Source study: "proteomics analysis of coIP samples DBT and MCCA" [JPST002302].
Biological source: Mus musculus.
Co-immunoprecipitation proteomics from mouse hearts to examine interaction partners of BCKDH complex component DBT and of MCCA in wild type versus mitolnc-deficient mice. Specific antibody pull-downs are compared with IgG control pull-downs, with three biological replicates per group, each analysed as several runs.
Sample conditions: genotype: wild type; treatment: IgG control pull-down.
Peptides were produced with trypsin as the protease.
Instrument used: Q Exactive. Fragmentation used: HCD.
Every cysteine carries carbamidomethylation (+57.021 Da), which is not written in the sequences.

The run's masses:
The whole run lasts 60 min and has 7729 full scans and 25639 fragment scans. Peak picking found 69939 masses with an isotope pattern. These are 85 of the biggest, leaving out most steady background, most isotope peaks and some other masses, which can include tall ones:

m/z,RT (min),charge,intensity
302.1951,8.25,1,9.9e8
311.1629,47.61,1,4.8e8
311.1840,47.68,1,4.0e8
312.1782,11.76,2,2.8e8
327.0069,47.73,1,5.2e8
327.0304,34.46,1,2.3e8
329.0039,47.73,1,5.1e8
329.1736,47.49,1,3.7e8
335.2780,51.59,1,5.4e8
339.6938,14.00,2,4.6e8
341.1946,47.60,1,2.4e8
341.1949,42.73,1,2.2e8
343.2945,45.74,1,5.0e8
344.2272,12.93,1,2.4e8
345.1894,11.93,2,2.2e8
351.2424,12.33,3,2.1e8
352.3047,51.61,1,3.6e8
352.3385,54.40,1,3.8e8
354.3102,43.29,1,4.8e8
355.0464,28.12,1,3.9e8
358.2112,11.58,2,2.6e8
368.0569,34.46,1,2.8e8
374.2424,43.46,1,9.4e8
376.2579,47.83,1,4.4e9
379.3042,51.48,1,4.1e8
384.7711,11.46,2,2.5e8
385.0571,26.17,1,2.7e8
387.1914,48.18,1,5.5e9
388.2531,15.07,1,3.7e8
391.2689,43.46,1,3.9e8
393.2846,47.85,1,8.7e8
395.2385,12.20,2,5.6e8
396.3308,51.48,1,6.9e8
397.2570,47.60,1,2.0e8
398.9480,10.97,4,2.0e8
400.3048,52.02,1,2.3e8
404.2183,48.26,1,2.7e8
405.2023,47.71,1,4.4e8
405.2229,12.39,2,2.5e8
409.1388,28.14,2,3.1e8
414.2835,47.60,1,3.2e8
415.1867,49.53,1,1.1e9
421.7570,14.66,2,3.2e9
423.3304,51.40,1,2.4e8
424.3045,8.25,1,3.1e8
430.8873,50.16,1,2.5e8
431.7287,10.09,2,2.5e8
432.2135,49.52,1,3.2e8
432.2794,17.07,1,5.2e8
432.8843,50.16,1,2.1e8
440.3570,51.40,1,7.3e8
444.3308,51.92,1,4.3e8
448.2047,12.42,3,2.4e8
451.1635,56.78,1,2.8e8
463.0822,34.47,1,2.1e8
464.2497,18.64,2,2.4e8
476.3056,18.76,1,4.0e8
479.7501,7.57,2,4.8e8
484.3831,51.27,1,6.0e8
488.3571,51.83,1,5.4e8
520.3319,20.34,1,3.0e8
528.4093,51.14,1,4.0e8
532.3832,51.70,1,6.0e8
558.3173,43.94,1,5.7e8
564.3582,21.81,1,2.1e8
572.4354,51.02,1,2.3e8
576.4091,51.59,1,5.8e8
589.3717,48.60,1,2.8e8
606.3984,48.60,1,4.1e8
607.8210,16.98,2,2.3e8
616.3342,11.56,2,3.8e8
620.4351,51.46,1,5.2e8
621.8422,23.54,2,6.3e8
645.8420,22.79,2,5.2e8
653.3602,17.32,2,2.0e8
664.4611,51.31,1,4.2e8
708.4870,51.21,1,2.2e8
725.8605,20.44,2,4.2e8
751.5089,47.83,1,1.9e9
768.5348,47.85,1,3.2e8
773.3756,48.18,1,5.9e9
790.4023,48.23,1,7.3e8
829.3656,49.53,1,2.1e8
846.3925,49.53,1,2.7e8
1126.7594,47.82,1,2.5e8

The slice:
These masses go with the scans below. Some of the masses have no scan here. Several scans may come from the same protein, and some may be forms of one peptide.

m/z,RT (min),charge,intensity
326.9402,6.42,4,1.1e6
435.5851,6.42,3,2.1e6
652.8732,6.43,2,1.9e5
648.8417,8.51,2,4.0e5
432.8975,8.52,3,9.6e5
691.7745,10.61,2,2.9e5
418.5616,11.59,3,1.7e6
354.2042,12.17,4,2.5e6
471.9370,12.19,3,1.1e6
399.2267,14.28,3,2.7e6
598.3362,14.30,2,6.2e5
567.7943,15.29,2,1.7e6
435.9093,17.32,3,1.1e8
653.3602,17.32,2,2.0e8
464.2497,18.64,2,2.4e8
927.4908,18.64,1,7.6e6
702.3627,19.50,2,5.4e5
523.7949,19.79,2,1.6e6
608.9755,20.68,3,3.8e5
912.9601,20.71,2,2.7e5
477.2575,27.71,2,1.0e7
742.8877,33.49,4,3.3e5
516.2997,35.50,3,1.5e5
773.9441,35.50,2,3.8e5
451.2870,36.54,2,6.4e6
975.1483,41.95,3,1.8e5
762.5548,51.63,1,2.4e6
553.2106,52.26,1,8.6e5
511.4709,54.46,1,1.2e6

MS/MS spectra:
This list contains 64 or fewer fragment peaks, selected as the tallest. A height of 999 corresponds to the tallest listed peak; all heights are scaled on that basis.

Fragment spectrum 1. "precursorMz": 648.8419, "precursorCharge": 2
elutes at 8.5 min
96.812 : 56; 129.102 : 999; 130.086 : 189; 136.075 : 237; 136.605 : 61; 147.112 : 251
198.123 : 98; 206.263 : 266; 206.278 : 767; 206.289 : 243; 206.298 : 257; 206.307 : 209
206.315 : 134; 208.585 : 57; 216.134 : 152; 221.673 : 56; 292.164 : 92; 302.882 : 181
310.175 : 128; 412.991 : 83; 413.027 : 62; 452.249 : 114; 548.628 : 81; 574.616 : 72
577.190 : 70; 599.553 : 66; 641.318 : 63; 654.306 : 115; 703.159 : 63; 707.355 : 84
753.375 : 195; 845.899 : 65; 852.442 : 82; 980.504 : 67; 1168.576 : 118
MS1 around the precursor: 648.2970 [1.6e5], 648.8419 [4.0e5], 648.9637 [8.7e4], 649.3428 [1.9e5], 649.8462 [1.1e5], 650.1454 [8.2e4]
First choice: KSTQVVSDAAYK (prob. 99%)
Labelled peaks: 147.11 y1 | 310.18 y2 | 452.25 y4 | 654.31 y6 | 753.38 y7 | 852.44 y8 | 980.50 y9 | 1168.58 y11 | 216.13 b2 | 129.10 y1-H2O | 130.09 y1-NH3 | 292.16 y2-H2O | 198.12 b2-H2O | 136.08 Y immonium

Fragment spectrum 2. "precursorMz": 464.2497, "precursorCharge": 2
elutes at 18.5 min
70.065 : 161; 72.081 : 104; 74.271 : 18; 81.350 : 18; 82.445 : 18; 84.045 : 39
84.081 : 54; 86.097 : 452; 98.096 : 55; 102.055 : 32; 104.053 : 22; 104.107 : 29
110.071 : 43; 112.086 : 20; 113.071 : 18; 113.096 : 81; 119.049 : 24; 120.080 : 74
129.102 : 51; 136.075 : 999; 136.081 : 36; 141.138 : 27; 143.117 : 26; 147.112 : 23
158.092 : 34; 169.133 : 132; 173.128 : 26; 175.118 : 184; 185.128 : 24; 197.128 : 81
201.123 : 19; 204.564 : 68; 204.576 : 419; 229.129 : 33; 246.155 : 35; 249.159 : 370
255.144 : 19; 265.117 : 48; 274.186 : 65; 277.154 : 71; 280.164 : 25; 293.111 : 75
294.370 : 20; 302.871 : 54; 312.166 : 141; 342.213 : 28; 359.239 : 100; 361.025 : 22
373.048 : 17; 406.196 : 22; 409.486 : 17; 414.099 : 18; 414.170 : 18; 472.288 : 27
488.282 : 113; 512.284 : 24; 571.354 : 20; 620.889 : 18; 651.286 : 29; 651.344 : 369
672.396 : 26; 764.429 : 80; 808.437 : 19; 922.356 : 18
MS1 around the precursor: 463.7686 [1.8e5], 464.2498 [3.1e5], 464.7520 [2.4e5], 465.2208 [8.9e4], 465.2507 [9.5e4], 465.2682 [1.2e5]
First choice: YLYEIAR (prob. 99%)
Labelled peaks: 175.12 y1 | 246.16 y2 | 359.24 y3 | 488.28 y4 | 651.34 y5 | 764.43 y6 | 277.15 b2 | 158.09 y1-NH3 | 229.13 y2-NH3 | 342.21 y3-NH3 | 249.16 a2 | 185.13 IA internal | 265.12 YE-CO internal | 293.11 YE internal | 406.20 LYE internal | 84.05 E-H2O immonium | 86.10 L/I immonium | 102.06 E immonium | 112.09 R-NH3 immonium | 136.08 Y immonium

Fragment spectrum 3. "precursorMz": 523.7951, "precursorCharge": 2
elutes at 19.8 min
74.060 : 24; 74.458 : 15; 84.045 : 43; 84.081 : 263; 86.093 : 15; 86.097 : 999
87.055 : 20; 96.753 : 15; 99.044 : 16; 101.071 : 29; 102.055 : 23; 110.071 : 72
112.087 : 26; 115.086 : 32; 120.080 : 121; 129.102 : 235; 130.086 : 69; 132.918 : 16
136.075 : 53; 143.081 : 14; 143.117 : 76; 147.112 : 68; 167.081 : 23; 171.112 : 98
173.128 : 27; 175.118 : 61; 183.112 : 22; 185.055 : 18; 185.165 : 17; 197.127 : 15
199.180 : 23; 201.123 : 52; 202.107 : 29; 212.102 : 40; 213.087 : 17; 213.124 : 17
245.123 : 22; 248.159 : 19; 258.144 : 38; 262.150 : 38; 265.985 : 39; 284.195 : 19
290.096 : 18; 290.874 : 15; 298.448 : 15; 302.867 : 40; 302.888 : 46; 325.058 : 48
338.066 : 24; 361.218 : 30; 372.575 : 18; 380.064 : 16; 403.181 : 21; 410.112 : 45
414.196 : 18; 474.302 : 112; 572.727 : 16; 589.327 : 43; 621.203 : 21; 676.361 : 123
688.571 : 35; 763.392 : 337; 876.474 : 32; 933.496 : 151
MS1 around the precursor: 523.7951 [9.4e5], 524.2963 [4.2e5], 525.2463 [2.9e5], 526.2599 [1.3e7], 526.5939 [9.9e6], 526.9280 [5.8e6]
First choice: LGLSSDLVSR (prob. 99%)
Labelled peaks: 175.12 y1 | 262.15 y2 | 361.22 y3 | 474.30 y4 | 589.33 y5 | 676.36 y6 | 763.39 y7 | 876.47 y8 | 933.50 y9 | 171.11 b2 | 284.20 b3 | 245.12 y2-NH3 | 143.12 a2 | 173.13 LS-CO internal | 183.11 LS-H2O internal | 201.12 LS internal | 258.14 GLS internal | 290.10 SSD internal | 403.18 LSSD internal | 86.10 L/I immonium | 112.09 R-NH3 immonium

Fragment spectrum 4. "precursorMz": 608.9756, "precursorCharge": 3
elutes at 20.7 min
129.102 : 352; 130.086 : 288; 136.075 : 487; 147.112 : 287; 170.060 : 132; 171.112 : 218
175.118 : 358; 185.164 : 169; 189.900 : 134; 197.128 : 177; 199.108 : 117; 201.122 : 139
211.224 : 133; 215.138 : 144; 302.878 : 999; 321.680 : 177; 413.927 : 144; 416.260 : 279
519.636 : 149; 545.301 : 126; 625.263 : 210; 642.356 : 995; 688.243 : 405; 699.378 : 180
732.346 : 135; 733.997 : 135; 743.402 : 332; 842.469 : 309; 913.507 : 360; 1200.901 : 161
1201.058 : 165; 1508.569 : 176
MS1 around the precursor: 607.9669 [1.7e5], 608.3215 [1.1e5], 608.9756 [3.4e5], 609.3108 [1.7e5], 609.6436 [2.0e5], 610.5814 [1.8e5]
First choice: M[Oxidation]LSNYSTVAVTPEIQR (prob. 99%)
Labelled peaks: 175.12 y1 | 416.26 y3 | 545.30 y4 | 642.36 y5 | 321.68 y5++ | 743.40 y6 | 842.47 y7 | 913.51 y8 | 625.26 b5 | 197.13 b2-CH4SO | 171.11 VA internal | 199.11 TP internal | 201.12 LS internal | 136.08 Y immonium

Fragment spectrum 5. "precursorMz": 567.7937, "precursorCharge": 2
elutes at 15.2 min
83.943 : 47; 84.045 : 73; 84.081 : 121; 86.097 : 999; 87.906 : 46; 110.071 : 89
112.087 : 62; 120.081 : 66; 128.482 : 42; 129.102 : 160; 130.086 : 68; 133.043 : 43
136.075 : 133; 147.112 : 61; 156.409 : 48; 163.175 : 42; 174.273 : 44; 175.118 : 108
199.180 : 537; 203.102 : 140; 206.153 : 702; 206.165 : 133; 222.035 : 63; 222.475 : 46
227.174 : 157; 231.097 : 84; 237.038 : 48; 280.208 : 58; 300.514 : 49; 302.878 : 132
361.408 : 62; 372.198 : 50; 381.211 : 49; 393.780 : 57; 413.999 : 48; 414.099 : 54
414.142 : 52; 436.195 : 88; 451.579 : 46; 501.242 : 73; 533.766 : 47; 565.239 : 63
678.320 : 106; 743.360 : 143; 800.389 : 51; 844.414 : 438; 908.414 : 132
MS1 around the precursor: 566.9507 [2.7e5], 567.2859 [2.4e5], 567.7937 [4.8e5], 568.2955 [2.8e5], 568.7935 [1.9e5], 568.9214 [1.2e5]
First choice: LITEIENM[Oxidation]R (prob. 99%)
Labelled peaks: 175.12 y1 | 436.20 y3 | 565.24 y4 | 678.32 y5 | 908.41 y7 | 227.17 b2 | 372.20 y3-CH4SO | 501.24 y4-CH4SO | 743.36 y6-CH4SO | 844.41 y7-CH4SO | 199.18 a2 | 84.05 E-H2O immonium | 86.10 L/I immonium | 112.09 R-NH3 immonium

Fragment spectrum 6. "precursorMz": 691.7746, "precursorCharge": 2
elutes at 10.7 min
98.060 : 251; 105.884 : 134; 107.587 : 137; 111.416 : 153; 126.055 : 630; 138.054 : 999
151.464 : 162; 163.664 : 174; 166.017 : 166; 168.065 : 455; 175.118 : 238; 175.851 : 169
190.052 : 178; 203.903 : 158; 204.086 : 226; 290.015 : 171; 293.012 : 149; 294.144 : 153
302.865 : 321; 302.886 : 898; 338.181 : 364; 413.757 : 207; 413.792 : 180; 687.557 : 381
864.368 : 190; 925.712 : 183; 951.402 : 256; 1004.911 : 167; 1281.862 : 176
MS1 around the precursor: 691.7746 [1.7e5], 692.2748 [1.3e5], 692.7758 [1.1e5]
First choice: [Acetyl]-M[Oxidation]QNSHMEEYR (prob. 99%)
Labelled peaks: 175.12 y1 | 338.18 y2 | 864.37 y6 | 951.40 y7 | 190.05 b1

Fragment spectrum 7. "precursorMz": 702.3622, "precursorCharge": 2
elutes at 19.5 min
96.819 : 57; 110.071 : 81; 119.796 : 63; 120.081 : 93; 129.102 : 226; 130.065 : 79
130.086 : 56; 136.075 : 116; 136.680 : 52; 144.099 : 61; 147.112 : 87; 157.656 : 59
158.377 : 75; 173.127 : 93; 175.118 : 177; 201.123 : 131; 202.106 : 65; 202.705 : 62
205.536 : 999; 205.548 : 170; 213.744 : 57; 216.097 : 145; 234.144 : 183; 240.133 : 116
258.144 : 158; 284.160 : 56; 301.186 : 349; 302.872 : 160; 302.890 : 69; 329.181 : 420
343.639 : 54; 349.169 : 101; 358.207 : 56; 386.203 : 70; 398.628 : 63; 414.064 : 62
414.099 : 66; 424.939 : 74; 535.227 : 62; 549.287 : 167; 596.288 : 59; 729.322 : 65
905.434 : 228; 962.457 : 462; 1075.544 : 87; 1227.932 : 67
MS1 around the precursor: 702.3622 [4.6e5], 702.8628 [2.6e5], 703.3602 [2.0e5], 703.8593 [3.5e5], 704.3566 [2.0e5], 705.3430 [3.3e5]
First choice: ISGAIGPCVSLN[Deamidated]SK (prob. 99%)
Labelled peaks: 147.11 y1 | 234.14 y2 | 349.17 y3 | 549.29 y5 | 905.43 y8 | 962.46 y9 | 1075.54 y10 | 201.12 b2 | 258.14 b3 | 329.18 b4 | 129.10 y1-H2O | 130.09 y1-NH3 | 240.13 b3-H2O | 173.13 a2 | 301.19 a4 | 216.10 SGA internal

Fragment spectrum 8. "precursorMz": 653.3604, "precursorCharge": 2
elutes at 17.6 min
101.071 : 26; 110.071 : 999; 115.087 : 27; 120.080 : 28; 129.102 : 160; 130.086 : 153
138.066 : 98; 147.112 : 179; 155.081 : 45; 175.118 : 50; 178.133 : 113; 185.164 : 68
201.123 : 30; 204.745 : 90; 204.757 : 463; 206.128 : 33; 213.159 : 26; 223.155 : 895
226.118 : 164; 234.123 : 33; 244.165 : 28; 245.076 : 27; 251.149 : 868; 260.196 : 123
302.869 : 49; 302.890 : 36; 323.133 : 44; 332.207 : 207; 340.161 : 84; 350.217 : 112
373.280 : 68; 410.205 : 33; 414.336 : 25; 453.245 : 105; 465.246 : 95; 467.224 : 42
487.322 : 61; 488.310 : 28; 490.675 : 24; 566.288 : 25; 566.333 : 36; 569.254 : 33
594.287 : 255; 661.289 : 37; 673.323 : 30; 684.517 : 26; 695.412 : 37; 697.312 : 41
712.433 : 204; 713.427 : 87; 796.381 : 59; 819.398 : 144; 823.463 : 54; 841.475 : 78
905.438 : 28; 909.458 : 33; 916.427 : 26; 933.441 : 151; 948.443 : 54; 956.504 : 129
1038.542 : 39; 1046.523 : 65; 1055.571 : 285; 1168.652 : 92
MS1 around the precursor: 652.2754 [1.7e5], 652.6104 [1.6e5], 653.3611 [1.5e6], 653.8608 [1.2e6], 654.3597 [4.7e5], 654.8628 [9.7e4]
First choice: HLVDEPQNLIK (prob. 99%)
Labelled peaks: 147.11 y1 | 260.20 y2 | 373.28 y3 | 487.32 y4 | 712.43 y6 | 841.48 y7 | 956.50 y8 | 1055.57 y9 | 1168.65 y10 | 251.15 b2 | 350.22 b3 | 465.25 b4 | 594.29 b5 | 819.40 b7 | 410.21 b7++ | 933.44 b8 | 467.22 b8++ | 1046.52 b9 | 129.10 y1-H2O | 130.09 y1-NH3 | 695.41 y6-NH3 | 823.46 y7-H2O | 1038.54 y9-NH3 | 332.21 b3-H2O | 673.32 b6-H2O | 223.16 a2 | 566.29 a5 | 185.16 LV-CO internal | 213.16 LV internal | 226.12 PQ internal | 245.08 DE internal | 340.16 PQN internal | 453.25 PQNL internal | 101.07 Q immonium | 110.07 H immonium

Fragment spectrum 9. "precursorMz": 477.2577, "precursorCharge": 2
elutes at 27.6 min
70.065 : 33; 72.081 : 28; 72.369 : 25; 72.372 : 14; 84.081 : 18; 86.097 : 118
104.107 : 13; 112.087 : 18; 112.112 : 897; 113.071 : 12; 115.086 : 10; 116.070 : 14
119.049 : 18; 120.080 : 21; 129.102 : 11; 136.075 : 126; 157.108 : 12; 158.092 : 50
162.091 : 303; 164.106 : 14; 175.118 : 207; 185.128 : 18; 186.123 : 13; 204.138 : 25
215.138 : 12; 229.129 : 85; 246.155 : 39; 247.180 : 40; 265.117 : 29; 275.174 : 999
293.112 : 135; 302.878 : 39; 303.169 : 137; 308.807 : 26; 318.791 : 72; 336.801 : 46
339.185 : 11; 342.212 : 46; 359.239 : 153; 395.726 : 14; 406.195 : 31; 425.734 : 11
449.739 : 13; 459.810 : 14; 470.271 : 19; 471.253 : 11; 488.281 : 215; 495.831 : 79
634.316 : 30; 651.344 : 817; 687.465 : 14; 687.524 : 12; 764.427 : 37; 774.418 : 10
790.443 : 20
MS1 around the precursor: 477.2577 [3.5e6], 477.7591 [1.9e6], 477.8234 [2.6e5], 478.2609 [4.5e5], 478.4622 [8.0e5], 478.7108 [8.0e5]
Against scan 2, this peptide measures about 26.02 Da heavier. The peaks in common include scan 2's y1, y2, y3, y4, y5 and y6. Moved by the same mass: scan 2's b2 to 303.17.
First choice: [Delta:H(2)C(2)]-YLYEIAR (prob. 80%)
Labelled peaks: 175.12 y1 | 246.16 y2 | 359.24 y3 | 488.28 y4 | 651.34 y5 | 764.43 y6 | 303.17 b2 | 157.11 y1-H2O | 158.09 y1-NH3 | 229.13 y2-NH3 | 342.21 y3-NH3 | 470.27 y4-H2O | 471.25 y4-NH3 | 634.32 y5-NH3 | 162.09 a1 | 275.17 a2 | 185.13 IA internal | 265.12 YE-CO internal | 293.11 YE internal | 406.20 LYE internal | 86.10 L/I immonium | 112.09 R-NH3 immonium | 136.08 Y immonium

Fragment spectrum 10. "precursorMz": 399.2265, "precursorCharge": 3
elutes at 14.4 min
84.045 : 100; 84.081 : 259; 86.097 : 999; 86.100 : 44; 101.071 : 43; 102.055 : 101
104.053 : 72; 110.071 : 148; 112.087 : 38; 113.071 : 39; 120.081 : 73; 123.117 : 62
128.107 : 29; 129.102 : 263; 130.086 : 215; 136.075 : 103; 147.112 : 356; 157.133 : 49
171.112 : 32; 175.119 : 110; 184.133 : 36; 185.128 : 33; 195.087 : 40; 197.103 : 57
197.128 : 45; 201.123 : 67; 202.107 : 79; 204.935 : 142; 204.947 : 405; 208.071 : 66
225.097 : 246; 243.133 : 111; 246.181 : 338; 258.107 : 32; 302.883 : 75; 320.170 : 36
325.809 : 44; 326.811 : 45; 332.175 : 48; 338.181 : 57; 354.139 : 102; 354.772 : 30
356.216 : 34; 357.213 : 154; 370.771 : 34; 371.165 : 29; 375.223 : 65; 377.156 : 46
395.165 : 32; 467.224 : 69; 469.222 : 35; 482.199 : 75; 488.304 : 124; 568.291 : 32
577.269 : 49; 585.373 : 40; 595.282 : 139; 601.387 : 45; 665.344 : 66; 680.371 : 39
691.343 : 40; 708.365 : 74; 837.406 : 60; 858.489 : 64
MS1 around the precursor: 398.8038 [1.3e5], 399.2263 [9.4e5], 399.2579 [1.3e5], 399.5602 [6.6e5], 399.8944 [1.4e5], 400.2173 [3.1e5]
First choice: LSHEQLLEVK (prob. 99%)
Labelled peaks: 147.11 y1 | 246.18 y2 | 375.22 y3 | 488.30 y4 | 601.39 y5 | 858.49 y7 | 201.12 b2 | 338.18 b3 | 467.22 b4 | 595.28 b5 | 708.37 b6 | 129.10 y1-H2O | 130.09 y1-NH3 | 357.21 y3-H2O | 320.17 b3-H2O | 577.27 b5-H2O | 691.34 b6-NH3 | 680.37 a6 | 197.10 SH-CO internal | 225.10 SH internal | 243.13 LE internal | 258.11 EQ internal | 354.14 SHE internal | 356.22 LLE internal | 377.16 HEQ-H2O internal | 395.17 HEQ internal | 482.20 SHEQ internal | 84.05 E-H2O immonium | 84.08 K-NH3 immonium | 86.10 L/I immonium | 101.07 Q immonium | 102.06 E immonium | 110.07 H immonium

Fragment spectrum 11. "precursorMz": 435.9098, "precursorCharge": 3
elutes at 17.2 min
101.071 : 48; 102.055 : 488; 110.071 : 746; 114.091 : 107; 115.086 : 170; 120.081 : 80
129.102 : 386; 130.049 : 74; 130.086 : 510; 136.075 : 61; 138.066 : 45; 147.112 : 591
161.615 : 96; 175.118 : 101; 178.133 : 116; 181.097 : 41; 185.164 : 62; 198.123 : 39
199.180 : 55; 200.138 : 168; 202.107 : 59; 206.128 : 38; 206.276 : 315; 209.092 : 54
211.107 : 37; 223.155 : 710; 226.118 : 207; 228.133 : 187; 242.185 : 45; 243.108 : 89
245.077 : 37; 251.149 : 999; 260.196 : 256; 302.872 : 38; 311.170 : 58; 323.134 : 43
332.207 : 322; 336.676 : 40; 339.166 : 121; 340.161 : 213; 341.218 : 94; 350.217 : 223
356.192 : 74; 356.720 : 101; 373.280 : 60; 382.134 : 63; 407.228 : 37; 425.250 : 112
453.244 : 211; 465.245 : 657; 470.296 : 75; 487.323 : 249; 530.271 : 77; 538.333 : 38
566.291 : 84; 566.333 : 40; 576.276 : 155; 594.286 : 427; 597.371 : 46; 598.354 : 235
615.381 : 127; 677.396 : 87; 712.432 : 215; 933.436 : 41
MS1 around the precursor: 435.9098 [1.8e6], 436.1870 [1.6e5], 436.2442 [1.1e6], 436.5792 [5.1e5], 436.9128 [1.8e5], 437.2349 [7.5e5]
Same neutral mass as scan 8, in a different charge state and at about the same time. Shared peaks include that scan's b4, b5, b8, y1, y2, y3, y4 and y6.
First choice: HLVDEPQNLIK (prob. 99%)
Labelled peaks: 147.11 y1 | 260.20 y2 | 373.28 y3 | 487.32 y4 | 615.38 y5 | 712.43 y6 | 356.72 y6++ | 251.15 b2 | 350.22 b3 | 465.25 b4 | 594.29 b5 | 933.44 b8 | 129.10 y1-H2O | 130.09 y1-NH3 | 242.19 y2-H2O | 470.30 y4-NH3 | 598.35 y5-NH3 | 332.21 b3-H2O | 576.28 b5-H2O | 223.16 a2 | 566.29 a5 | 198.12 PQ-CO internal | 200.14 NL-CO internal | 226.12 PQ internal | 228.13 NL internal | 243.11 QN internal | 245.08 DE internal | 340.16 PQN internal | 341.22 NLI internal | 356.19 QNL internal | 453.24 PQNL internal | 101.07 Q immonium | 102.06 E immonium | 110.07 H immonium

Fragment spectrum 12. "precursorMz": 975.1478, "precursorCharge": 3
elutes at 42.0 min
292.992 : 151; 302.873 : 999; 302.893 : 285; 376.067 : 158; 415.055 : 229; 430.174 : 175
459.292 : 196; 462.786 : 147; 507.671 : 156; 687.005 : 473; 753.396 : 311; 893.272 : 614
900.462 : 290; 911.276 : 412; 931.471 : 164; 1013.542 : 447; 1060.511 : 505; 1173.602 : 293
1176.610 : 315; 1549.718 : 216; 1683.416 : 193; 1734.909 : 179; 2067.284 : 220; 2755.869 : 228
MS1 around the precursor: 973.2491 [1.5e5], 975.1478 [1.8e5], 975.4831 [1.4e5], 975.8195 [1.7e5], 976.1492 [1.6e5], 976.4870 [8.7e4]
First choice: GPQM[Oxidation]PLIFLYVVDTCIEDEDLQALK (prob. 90%)
Labelled peaks: 459.29 y4 | 931.47 y8 | 1060.51 y9 | 1173.60 y10 | 1549.72 y13 | 430.17 b4 | 753.40 b7 | 900.46 b8 | 1013.54 b9 | 1176.61 b10

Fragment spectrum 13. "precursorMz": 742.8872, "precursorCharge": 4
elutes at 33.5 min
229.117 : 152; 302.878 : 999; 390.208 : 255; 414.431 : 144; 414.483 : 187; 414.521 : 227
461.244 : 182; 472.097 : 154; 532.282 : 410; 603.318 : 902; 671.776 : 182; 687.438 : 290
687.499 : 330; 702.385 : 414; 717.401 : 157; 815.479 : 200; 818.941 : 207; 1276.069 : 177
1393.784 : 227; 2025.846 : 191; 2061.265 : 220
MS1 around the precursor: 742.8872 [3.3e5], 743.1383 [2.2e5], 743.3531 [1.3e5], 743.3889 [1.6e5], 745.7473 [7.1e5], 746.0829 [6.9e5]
First choice: DIM[Oxidation]VTIRPHVLTPFVEECLVAAAGGTR (prob. 90%)
Labelled peaks: 390.21 y4 | 461.24 y5 | 532.28 y6 | 603.32 y7 | 702.39 y8 | 229.12 b2 | 818.94 b14++

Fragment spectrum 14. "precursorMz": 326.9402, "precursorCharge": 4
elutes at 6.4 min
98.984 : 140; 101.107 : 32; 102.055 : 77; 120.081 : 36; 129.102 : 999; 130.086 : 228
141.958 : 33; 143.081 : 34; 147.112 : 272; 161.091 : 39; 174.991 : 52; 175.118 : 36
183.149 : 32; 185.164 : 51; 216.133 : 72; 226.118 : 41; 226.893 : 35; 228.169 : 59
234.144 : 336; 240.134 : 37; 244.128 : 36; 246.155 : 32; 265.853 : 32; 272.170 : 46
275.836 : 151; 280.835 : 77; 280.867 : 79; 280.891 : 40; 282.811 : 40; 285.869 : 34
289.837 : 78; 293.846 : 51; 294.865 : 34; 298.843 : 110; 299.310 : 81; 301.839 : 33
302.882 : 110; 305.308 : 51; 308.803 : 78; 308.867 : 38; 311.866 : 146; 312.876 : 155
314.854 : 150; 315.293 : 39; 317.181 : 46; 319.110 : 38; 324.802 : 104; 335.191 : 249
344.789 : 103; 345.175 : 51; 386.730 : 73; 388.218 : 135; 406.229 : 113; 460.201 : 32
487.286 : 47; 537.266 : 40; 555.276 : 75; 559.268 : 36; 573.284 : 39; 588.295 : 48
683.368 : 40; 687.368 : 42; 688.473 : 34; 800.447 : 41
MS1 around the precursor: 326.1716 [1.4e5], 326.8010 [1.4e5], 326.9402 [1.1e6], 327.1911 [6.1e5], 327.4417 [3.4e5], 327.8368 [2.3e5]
First choice: VKESDKLVATSK (prob. 99%)
Labelled peaks: 147.11 y1 | 234.14 y2 | 335.19 y3 | 406.23 y4 | 228.17 b2 | 559.27 b5 | 687.37 b6 | 800.45 b7 | 129.10 y1-H2O | 130.09 y1-NH3 | 216.13 y2-H2O | 317.18 y3-H2O | 388.22 y4-H2O | 487.29 y5-H2O | 345.18 KES internal | 460.20 KESD internal | 101.11 K immonium | 102.06 E immonium

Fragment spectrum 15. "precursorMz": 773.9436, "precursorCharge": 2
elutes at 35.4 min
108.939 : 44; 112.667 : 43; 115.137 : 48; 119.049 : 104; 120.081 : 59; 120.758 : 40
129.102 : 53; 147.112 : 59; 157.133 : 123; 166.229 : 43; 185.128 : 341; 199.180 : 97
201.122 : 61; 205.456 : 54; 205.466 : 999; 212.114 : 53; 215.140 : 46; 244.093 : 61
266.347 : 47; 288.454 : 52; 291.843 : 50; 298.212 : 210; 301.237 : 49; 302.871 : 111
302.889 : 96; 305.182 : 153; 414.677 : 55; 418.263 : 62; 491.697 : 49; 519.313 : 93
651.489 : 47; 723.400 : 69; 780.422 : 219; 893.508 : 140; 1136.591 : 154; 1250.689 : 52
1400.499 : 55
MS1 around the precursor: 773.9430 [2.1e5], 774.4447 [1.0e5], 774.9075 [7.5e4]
First choice: ALLLNELGGFTLTGK (prob. 99%)
Labelled peaks: 147.11 y1 | 305.18 y3 | 418.26 y4 | 519.31 y5 | 723.40 y7 | 780.42 y8 | 893.51 y9 | 1136.59 y11 | 185.13 b2 | 298.21 b3 | 129.10 y1-H2O | 157.13 a2 | 215.14 TL internal | 244.09 NE internal | 120.08 F immonium

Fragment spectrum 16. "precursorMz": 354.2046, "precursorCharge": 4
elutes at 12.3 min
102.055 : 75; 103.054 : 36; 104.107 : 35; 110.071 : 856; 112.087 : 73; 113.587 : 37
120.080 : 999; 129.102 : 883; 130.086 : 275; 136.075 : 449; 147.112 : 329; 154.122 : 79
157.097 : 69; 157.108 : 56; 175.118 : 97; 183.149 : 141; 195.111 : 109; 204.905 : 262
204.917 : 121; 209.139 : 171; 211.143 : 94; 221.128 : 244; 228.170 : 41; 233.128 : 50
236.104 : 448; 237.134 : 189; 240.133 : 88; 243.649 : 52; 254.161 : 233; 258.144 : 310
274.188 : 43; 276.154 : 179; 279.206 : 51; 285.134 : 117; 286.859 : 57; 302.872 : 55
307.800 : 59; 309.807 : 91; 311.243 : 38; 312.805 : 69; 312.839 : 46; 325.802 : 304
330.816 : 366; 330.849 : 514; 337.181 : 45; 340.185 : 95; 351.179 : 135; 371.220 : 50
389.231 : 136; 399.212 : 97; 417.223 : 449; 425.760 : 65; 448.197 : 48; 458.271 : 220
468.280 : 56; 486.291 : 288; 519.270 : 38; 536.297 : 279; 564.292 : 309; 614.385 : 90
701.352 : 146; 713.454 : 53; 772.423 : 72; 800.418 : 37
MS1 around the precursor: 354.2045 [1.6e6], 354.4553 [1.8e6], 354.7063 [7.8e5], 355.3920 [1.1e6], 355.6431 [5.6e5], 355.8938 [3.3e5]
First choice: RPYFHVKPLEK (prob. 99%)
Labelled peaks: 147.11 y1 | 276.15 y2 | 486.29 y4 | 243.65 y4++ | 614.39 y5 | 713.45 y6 | 425.76 y7++ | 254.16 b2 | 417.22 b3 | 564.29 b4 | 701.35 b5 | 351.18 b5++ | 800.42 b6 | 129.10 y1-H2O | 130.09 y1-NH3 | 258.14 y2-H2O | 468.28 y4-H2O | 237.13 b2-NH3 | 399.21 b3-H2O | 389.23 a3 | 536.30 a4 | 772.42 a6 | 183.15 PL-CO internal | 211.14 PL internal | 228.17 VK internal | 285.13 FH internal | 340.19 PLE internal | 448.20 YFH internal | 102.06 E immonium | 110.07 H immonium | 112.09 R-NH3 immonium | 120.08 F immonium | 136.08 Y immonium

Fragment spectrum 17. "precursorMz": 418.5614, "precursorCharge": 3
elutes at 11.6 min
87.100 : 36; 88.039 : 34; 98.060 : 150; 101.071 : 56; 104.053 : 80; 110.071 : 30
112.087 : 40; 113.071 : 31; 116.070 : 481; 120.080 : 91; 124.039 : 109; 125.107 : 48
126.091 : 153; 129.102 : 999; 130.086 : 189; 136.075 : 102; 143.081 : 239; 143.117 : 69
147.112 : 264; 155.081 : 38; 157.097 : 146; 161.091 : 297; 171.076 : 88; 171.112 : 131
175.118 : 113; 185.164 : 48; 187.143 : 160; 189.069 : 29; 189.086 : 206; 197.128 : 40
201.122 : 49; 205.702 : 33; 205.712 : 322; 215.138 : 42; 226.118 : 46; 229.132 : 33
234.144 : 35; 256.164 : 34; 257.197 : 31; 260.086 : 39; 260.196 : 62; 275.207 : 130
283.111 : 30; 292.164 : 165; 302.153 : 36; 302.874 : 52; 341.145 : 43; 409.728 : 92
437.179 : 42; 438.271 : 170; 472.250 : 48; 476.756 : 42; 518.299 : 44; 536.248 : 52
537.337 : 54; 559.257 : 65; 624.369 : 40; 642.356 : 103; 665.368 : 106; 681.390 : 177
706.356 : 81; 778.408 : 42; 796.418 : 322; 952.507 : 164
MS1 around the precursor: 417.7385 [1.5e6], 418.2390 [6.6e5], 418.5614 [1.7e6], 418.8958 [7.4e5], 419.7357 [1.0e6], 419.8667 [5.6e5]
First choice: STIGVDGSVYKK (prob. 99%)
Labelled peaks: 147.11 y1 | 275.21 y2 | 438.27 y3 | 537.34 y4 | 624.37 y5 | 681.39 y6 | 796.42 y7 | 952.51 y9 | 476.76 y9++ | 189.09 b2 | 129.10 y1-H2O | 130.09 y1-NH3 | 257.20 y2-H2O | 778.41 y7-H2O | 171.08 b2-H2O | 161.09 a2 | 260.09 DGS internal | 88.04 D immonium | 136.08 Y immonium

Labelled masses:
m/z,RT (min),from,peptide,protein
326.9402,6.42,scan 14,VKESDKLVATSK,Snx9
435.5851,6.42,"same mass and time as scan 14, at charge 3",VKESDKLVATSK,Snx9
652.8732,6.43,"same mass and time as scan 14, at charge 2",VKESDKLVATSK,Snx9
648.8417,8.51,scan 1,KSTQVVSDAAYK,Nebl
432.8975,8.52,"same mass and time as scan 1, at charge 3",KSTQVVSDAAYK,Nebl
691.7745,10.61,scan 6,[Acetyl]-M[Oxidation]QNSHMEEYR,Prpf39
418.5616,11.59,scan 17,STIGVDGSVYKK,Hk2
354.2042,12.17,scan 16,RPYFHVKPLEK,Prpf39
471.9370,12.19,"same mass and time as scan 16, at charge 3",RPYFHVKPLEK,Prpf39
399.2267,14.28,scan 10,LSHEQLLEVK,Hk2
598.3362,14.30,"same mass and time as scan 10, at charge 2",LSHEQLLEVK,Hk2
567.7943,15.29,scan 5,LITEIENM[Oxidation]R,Prpf39
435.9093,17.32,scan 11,HLVDEPQNLIK,"ALB of Bos taurus, a contaminant"
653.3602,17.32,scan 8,HLVDEPQNLIK,"ALB of Bos taurus, a contaminant"
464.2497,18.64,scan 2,YLYEIAR,"ALB of Bos taurus, a contaminant"
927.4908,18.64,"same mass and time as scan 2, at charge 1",YLYEIAR,"ALB of Bos taurus, a contaminant"
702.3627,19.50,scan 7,ISGAIGPCVSLN[Deamidated]SK,Sec23a
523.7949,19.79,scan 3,LGLSSDLVSR,Parp12
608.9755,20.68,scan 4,M[Oxidation]LSNYSTVAVTPEIQR,Nebl
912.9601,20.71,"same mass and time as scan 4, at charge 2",M[Oxidation]LSNYSTVAVTPEIQR,Nebl
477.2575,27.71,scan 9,[Delta:H(2)C(2)]-YLYEIAR (uncertain),"ALB of Bos taurus, a contaminant, if the peptide is right"
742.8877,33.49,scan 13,DIM[Oxidation]VTIRPHVLTPFVEECLVAAAGGTR,Slc25a13
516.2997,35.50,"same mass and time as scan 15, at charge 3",ALLLNELGGFTLTGK,Slc8a1
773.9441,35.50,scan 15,ALLLNELGGFTLTGK,Slc8a1
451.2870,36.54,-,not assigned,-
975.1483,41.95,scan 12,GPQM[Oxidation]PLIFLYVVDTCIEDEDLQALK,Sec23a
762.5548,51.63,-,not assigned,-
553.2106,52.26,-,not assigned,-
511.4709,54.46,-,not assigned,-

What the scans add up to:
- Scans 1 and 4: 2 peptides of Nebulette (Nebl, B7ZCI2). These scans cover residues 567-582 and 811-822 of its 1014 residues.
- Scans 2, 8 and 11: 2 peptides of Albumin (ALB, P02769, Bos taurus), a common contaminant. These scans cover residues 161-167 and 402-412 of its 607 residues. Scan 9 may belong here too.
- Scans 5, 6 and 16: 3 peptides of Pre-mRNA-processing factor 39 (Prpf39, Q8K2Z2). These scans cover residues 1-10, 299-307 and 337-347 of its 665 residues.
- Scans 7 and 12: 2 peptides of Protein transport protein Sec23A (Sec23a, Q01405). These scans cover residues 124-148 and 416-429 of its 765 residues.
- Scans 10 and 17: 2 peptides of Hexokinase-2 (Hk2, O08528). These scans cover residues 408-419 and 479-488 of its 917 residues.